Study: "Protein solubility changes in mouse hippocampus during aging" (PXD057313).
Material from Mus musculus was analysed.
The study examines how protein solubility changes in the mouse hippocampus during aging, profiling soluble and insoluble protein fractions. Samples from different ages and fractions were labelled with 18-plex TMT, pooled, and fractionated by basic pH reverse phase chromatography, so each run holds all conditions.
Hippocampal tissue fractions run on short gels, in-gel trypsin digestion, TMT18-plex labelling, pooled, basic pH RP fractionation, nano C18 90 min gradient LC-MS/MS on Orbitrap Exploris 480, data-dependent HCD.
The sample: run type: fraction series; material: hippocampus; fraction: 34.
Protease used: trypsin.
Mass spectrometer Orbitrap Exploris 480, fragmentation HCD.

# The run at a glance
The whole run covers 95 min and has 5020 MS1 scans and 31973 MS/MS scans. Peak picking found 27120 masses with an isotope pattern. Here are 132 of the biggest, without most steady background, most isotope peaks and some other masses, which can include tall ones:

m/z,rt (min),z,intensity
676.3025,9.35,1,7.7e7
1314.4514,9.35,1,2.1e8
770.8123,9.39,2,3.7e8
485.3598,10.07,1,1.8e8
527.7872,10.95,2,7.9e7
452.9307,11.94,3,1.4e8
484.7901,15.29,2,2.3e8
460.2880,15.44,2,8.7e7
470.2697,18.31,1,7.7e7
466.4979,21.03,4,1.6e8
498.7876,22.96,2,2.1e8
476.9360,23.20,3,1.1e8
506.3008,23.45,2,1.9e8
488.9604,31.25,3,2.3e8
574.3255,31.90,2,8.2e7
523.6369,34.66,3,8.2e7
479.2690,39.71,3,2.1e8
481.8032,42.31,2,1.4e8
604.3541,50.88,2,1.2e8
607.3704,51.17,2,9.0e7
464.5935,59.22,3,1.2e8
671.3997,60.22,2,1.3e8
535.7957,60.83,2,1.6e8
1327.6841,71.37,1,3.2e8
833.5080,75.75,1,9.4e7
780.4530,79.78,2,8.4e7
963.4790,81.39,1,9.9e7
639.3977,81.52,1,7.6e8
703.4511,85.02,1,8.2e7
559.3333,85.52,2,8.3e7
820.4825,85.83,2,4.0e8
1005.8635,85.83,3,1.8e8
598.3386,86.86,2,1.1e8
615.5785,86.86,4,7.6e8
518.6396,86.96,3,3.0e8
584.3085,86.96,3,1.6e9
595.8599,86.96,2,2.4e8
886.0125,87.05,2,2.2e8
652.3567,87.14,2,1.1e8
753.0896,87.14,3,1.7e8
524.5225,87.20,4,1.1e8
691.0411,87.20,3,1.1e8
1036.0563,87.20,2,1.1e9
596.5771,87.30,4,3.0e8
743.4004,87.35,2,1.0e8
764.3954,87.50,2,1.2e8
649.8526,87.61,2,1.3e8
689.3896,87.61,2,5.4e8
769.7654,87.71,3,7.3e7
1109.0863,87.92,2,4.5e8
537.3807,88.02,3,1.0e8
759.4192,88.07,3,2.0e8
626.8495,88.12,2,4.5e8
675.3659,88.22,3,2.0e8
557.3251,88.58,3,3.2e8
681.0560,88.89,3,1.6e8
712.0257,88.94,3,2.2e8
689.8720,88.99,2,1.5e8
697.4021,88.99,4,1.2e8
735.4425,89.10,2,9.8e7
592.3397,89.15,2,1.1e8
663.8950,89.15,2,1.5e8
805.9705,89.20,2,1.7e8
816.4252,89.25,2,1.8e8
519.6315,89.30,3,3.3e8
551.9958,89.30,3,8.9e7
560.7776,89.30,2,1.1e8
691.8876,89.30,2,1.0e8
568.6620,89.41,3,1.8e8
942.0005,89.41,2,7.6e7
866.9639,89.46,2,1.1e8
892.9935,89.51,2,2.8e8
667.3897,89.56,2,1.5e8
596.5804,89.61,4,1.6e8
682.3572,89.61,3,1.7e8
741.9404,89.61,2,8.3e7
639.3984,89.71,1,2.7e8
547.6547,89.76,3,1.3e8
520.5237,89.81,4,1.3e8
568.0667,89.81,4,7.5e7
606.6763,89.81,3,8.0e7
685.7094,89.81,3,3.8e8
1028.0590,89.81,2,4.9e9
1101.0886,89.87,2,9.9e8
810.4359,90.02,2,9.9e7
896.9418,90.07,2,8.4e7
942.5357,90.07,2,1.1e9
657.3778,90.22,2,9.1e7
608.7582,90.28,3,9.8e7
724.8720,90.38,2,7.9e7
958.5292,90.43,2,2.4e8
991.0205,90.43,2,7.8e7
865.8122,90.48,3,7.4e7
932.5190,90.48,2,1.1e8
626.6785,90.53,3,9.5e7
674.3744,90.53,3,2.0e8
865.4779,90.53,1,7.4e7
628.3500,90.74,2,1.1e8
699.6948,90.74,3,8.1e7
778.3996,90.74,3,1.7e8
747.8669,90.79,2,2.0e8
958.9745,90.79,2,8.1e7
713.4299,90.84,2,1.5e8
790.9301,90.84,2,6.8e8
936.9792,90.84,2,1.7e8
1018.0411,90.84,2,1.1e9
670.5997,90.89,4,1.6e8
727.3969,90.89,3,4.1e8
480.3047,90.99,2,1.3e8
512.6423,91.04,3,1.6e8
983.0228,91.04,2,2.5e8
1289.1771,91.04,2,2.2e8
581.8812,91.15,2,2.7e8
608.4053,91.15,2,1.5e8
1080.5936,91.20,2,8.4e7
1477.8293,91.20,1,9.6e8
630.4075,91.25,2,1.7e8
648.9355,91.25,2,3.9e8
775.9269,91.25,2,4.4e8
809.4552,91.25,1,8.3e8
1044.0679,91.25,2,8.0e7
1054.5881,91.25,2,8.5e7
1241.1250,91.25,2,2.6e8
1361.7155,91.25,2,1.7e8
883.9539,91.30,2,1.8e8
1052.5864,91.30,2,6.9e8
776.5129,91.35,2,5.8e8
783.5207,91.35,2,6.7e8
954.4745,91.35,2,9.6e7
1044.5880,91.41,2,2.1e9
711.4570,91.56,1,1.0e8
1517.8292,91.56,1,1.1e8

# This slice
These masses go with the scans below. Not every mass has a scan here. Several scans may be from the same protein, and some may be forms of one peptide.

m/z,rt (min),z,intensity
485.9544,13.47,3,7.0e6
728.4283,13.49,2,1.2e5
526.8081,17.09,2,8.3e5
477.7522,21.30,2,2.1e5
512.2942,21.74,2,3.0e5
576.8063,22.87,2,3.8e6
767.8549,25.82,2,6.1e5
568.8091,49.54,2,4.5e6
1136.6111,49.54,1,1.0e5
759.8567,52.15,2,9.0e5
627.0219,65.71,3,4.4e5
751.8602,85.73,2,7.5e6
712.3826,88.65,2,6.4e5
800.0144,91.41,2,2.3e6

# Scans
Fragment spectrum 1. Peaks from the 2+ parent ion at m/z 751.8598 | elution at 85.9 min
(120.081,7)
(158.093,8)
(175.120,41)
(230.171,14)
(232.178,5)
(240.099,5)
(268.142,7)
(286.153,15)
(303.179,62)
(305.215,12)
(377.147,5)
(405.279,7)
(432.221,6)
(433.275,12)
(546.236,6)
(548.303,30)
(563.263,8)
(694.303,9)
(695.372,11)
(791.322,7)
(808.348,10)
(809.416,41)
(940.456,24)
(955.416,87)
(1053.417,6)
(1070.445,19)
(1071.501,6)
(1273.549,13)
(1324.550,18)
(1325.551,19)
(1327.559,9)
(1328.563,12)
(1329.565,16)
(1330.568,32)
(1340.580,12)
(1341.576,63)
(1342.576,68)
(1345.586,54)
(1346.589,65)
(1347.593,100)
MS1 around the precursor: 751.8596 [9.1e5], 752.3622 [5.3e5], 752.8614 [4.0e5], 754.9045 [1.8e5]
Best hit: [+304.2071]-QDFNMMEQR
Match probability: 0.99
Other contenders: none in contention
Fragment annotation: 120.081 (imm(F)); 158.093 (y1-NH3); 175.120 (y1); 286.153 (y2-NH3); 303.179 (y2); 305.215 (intact tag); 377.147 (int. DFN); 405.279 (a1); 432.221 (y3); 433.275 (b1); 546.236 (y4-NH3); 548.303 (b2); 563.263 (y4); 694.303 (y5); 695.372 (b3); 791.322 (y6-NH3); 808.348 (y6); 809.416 (b4); 940.456 (b5); 955.416 (y7); 1053.417 (y8-NH3); 1070.445 (y8); 1071.501 (b6)

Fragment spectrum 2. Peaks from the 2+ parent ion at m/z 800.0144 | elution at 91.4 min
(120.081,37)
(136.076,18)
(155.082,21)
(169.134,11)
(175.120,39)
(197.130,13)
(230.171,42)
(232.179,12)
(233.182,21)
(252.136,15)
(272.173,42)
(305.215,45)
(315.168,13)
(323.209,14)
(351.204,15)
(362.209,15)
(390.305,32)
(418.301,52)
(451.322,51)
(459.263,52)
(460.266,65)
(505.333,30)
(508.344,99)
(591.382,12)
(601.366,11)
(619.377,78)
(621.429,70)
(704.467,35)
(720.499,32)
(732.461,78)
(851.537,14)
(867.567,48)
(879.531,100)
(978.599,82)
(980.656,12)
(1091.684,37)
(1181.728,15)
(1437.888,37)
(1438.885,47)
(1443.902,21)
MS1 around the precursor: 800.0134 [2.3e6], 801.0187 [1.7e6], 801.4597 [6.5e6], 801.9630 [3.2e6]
Best hit: [+304.2071]-LSNIFVIGK[+304.2071]
Match probability: 0.99
Other contenders: none in contention
Fragment annotation: 120.081 (imm(F)); 305.215 (intact tag); 315.168 (int. SNI); 390.305 (a1); 418.301 (b1); 451.322 (y1); 505.333 (b2); 508.344 (y2); 591.382 (a3); 601.366 (b3-H2O); 619.377 (b3); 621.429 (y3); 704.467 (a4); 720.499 (y4); 732.461 (b4); 851.537 (a5); 867.567 (y5); 879.531 (b5); 978.599 (b6); 980.656 (y6); 1091.684 (b7); 1181.728 (y8)

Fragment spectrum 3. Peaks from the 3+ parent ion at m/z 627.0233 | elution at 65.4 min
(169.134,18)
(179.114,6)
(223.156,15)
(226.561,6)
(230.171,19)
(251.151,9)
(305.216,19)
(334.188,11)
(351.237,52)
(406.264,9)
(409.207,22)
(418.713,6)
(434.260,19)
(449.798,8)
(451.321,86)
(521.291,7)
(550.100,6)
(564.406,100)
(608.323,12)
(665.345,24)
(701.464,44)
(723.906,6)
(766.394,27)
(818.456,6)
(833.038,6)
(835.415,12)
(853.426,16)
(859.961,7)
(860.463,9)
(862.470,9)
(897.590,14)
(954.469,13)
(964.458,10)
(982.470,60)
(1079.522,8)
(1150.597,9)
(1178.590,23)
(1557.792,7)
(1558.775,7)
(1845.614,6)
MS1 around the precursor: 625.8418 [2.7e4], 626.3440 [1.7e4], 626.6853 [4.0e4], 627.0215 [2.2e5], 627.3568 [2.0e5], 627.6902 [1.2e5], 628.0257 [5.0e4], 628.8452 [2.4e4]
Best hit: [+304.2071]-ESSGTSEPVHLK[+304.2071]
Match probability: 0.99
Other contenders: none in contention
Fragment annotation: 223.156 (int. HL-CO); 251.151 (int. HL); 305.216 (intact tag); 334.188 (int. PVH); 351.237 (y3 2+); 406.264 (a1); 434.260 (b1); 451.321 (y1); 521.291 (b2); 564.406 (y2); 608.323 (b3); 665.345 (b4); 701.464 (y3); 766.394 (b5); 835.415 (b6-H2O); 853.426 (b6); 897.590 (y5); 954.469 (a7); 964.458 (b7-H2O); 982.470 (b7); 1079.522 (b8); 1150.597 (a9); 1178.590 (b9)

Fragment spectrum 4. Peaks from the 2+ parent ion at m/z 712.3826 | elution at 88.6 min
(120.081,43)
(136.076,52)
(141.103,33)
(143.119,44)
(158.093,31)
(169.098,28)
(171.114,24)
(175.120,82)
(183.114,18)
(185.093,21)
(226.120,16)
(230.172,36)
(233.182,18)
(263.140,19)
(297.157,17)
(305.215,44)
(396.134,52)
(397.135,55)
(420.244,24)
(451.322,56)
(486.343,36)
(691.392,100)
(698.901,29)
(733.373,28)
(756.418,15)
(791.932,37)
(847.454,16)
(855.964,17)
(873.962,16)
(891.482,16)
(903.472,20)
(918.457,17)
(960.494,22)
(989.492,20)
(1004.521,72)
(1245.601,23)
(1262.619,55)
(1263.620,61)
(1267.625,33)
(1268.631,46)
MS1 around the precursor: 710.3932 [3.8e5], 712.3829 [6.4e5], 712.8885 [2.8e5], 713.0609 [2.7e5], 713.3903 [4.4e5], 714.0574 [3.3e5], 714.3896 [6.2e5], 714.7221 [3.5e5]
Best hit: [+304.2071]-DTPDANAIFR
Match probability: 0.99
Other contenders: none in contention
Fragment annotation: 120.081 (imm(F)); 158.093 (y1-NH3); 175.120 (y1); 305.215 (intact tag); 420.244 (b1); 691.392 (y6); 733.373 (b4); 903.472 (y8); 918.457 (b6); 989.492 (b7); 1004.521 (y9)

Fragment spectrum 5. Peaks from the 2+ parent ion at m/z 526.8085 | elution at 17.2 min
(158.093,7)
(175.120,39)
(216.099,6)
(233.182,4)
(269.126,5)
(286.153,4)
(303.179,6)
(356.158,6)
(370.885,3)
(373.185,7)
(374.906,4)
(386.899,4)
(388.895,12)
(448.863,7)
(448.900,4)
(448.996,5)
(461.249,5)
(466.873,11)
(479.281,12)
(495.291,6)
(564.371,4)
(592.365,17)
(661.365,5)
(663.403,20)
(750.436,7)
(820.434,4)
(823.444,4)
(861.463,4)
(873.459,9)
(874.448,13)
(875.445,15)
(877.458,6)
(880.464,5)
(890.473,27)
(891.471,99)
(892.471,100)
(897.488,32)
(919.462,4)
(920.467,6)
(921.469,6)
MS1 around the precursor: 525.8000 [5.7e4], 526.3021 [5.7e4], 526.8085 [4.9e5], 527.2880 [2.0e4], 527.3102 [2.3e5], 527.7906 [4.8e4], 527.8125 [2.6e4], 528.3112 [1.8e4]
Best hit: [+304.2071]-SSLASQR
Match probability: 0.99
Other contenders: none in contention
Fragment annotation: 158.093 (y1-NH3); 175.120 (y1); 286.153 (y2-NH3); 303.179 (y2); 373.185 (y3-NH3); 461.249 (y4); 479.281 (b2); 564.371 (a3); 592.365 (b3); 661.365 (y6); 663.403 (b4); 750.436 (b5); 861.463 (b6-NH3)

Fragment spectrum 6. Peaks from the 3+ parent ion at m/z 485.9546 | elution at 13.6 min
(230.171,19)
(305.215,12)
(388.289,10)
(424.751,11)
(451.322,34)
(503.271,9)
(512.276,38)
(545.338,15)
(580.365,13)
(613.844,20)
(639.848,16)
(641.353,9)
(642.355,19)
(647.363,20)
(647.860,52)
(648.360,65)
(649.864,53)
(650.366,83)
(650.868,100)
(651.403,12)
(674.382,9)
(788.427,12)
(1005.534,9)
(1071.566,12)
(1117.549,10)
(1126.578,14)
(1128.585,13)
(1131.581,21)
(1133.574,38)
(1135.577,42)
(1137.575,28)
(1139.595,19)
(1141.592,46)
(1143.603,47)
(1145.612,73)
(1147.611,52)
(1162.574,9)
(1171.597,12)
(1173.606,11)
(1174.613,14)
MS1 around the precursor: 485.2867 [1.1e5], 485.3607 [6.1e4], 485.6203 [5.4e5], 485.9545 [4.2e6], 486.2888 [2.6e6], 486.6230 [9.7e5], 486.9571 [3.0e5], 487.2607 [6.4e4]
Best hit: [+304.2071]-TRENAEK[+304.2071]
Match probability: 0.90
Other contenders: none in contention
Fragment annotation: 305.215 (intact tag); 451.322 (y1); 503.271 (b6 2+); 545.338 (b2-NH3); 580.365 (y2); 651.403 (y3); 674.382 (b3-NH3); 788.427 (b4-NH3); 1005.534 (b6)

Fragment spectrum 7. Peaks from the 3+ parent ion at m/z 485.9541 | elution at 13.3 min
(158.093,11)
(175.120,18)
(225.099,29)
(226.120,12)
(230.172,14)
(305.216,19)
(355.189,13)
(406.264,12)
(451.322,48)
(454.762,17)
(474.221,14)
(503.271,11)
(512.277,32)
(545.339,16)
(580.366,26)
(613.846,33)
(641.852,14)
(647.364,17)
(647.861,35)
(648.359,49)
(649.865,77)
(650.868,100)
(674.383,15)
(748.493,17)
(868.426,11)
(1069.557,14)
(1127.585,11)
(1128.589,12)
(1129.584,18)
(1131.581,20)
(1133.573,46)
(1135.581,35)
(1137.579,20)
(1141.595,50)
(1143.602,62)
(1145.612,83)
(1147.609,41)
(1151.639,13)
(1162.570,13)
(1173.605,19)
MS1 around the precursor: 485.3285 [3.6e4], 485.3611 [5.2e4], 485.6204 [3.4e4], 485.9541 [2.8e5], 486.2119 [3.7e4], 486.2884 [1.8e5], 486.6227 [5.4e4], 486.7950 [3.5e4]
The same precursor as scan 6 and at about the same time. Recurring here: that scan's b6 2+, y1 and y2.
Best hit: [+304.2071]-TRENAEK[+304.2071]
Match probability: 0.90
Other contenders: none in contention
Fragment annotation: 305.216 (intact tag); 406.264 (b1); 451.322 (y1); 503.271 (b6 2+); 545.339 (b2-NH3); 580.366 (y2); 674.383 (b3-NH3)

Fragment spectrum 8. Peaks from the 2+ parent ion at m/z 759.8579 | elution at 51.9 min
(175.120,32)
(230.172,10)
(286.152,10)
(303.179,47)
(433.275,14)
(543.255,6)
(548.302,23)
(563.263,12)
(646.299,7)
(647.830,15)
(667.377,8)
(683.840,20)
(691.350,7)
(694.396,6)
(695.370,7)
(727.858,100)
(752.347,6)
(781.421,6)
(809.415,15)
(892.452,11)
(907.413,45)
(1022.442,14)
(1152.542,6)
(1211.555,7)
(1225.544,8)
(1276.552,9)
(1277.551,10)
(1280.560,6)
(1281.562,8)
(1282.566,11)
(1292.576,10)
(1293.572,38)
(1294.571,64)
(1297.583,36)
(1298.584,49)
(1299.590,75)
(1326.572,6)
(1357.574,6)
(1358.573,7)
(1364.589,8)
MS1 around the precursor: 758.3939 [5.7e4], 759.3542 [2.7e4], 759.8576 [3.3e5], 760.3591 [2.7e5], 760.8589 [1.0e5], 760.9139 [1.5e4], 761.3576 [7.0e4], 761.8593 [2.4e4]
Relative to scan 1, the neutral mass is about 16.00 Da heavier. The peaks in common include that scan's b1, b2, b3, b4, y1, y2 and y4.
Best hit: [+304.2071]-QDFNM[+15.9949]MEQR
Match probability: 0.95
Other contenders: none in contention
Fragment annotation: 175.120 (y1); 286.152 (y2-NH3); 303.179 (y2); 433.275 (b1); 548.302 (b2); 563.263 (y4); 646.299 (y5-CH4SO); 667.377 (a3); 695.370 (b3); 727.858 (precursor-CH4SO 2+); 781.421 (a4); 809.415 (b4); 892.452 (b5-CH4SO); 907.413 (y7-CH4SO); 1022.442 (y8-CH4SO); 1152.542 (b7-CH4SO); 1326.572 (b8-H2O)

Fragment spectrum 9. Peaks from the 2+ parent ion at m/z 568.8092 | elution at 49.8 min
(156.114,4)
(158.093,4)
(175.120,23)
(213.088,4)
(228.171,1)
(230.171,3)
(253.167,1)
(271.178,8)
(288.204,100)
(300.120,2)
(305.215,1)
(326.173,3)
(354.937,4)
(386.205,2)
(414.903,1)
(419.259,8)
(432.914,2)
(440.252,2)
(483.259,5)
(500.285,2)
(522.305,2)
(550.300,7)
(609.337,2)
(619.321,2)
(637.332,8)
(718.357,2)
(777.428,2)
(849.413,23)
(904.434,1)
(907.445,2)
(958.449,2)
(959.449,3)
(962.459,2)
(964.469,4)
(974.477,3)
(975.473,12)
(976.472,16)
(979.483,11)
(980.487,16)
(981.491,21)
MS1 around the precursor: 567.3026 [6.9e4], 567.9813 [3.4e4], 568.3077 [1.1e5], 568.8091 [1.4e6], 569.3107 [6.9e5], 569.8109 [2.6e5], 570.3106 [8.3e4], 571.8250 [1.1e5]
Best hit: [+304.2071]-NMSPDLR
Match probability: 0.95
Other contenders: none in contention
Fragment annotation: 158.093 (y1-NH3); 175.120 (y1); 213.088 (int. PD); 271.178 (y2-NH3); 288.204 (y2); 300.120 (int. SPD); 305.215 (intact tag); 326.173 (int. PDL); 386.205 (y3-NH3); 419.259 (b1); 483.259 (y4-NH3); 500.285 (y4); 522.305 (a2); 550.300 (b2); 609.337 (a3); 619.321 (b3-H2O); 637.332 (b3); 718.357 (y6); 849.413 (b5)

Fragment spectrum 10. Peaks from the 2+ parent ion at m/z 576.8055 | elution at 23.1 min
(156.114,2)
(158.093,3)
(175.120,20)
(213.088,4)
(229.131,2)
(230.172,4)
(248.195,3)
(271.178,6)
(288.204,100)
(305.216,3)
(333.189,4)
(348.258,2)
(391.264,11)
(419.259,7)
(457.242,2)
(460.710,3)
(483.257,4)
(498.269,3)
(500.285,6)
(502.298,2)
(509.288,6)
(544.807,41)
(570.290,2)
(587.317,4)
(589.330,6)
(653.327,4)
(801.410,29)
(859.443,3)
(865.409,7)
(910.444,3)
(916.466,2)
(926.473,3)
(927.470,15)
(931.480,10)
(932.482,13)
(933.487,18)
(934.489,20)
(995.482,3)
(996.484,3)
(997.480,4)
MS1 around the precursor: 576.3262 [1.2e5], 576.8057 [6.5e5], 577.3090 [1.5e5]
Compared with scan 9, the neutral mass is about 15.99 Da heavier. Shared peaks include scan 9's b1, y1, y2 and y4. Shifted by that mass: scan 9's b3 to 653.327, b5 to 865.409.
Best hit: [+304.2071]-NM[+15.9949]SPDLR
Match probability: 0.99
Other contenders: none in contention
Fragment annotation: 158.093 (y1-NH3); 175.120 (y1); 213.088 (int. PD); 271.178 (y2-NH3); 288.204 (y2); 305.216 (intact tag); 391.264 (a1); 419.259 (b1); 483.257 (y4-NH3); 500.285 (y4); 502.298 (b2-CH4SO); 544.807 (precursor-CH4SO 2+); 570.290 (y5-NH3); 587.317 (y5); 589.330 (b3-CH4SO); 653.327 (b3); 801.410 (b5-CH4SO); 865.409 (b5)

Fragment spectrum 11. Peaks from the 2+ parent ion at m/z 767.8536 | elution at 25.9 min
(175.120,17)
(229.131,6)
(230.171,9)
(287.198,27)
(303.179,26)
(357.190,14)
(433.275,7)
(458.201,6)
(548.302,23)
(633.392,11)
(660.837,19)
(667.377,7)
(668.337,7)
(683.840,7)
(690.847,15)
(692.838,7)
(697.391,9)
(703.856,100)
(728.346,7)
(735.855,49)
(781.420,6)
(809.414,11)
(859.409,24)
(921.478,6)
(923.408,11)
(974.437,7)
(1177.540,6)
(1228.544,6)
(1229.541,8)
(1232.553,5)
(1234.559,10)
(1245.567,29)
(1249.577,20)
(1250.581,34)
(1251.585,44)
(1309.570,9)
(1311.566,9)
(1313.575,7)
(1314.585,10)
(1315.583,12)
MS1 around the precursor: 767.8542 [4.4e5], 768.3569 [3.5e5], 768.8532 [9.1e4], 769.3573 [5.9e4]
Compared with scan 8, the neutral mass is about 15.99 Da heavier. The peaks in common include scan 8's b1, b2, b4, y1 and y2.
Best hit: [+304.2071]-QDFNM[+15.9949]M[+15.9949]EQR
Match probability: 0.90
Other contenders: none in contention
Fragment annotation: 175.120 (y1); 303.179 (y2); 433.275 (b1); 548.302 (b2); 667.377 (a3); 735.855 (precursor-CH4SO 2+); 781.420 (a4); 809.414 (b4); 923.408 (y7-CH4SO)

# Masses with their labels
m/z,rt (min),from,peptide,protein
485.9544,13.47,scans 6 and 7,[+304.2071]-TRENAEK[+304.2071],Crym
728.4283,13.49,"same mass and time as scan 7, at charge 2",[+304.2071]-TRENAEK[+304.2071],Crym
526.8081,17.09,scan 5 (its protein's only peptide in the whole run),[+304.2071]-SSLASQR,Jph3 (rests on one peptide)
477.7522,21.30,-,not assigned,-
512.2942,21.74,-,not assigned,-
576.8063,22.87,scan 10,[+304.2071]-NM[+15.9949]SPDLR,Add3
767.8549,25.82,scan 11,[+304.2071]-QDFNM[+15.9949]M[+15.9949]EQR,Add3
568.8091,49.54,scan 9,[+304.2071]-NMSPDLR,Add3
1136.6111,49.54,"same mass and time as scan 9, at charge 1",[+304.2071]-NMSPDLR,Add3
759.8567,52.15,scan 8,[+304.2071]-QDFNM[+15.9949]MEQR,Add3
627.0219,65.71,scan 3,[+304.2071]-ESSGTSEPVHLK[+304.2071],Rasa2
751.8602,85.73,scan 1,[+304.2071]-QDFNMMEQR,Add3
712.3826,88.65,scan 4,[+304.2071]-DTPDANAIFR,Rasa2
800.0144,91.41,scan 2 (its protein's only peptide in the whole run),[+304.2071]-LSNIFVIGK[+304.2071],Rps4x (rests on one peptide)

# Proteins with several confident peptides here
- Scans 1, 8, 9, 10 and 11: 2 peptides of Gamma-adducin (Add3, Q9QYB5). These scans cover residues 40-55 of its 706 residues.
- Scans 3 and 4: 2 peptides of Ras GTPase-activating protein 2 (Rasa2, P58069). These scans cover residues 387-396 and 595-606 of its 847 residues.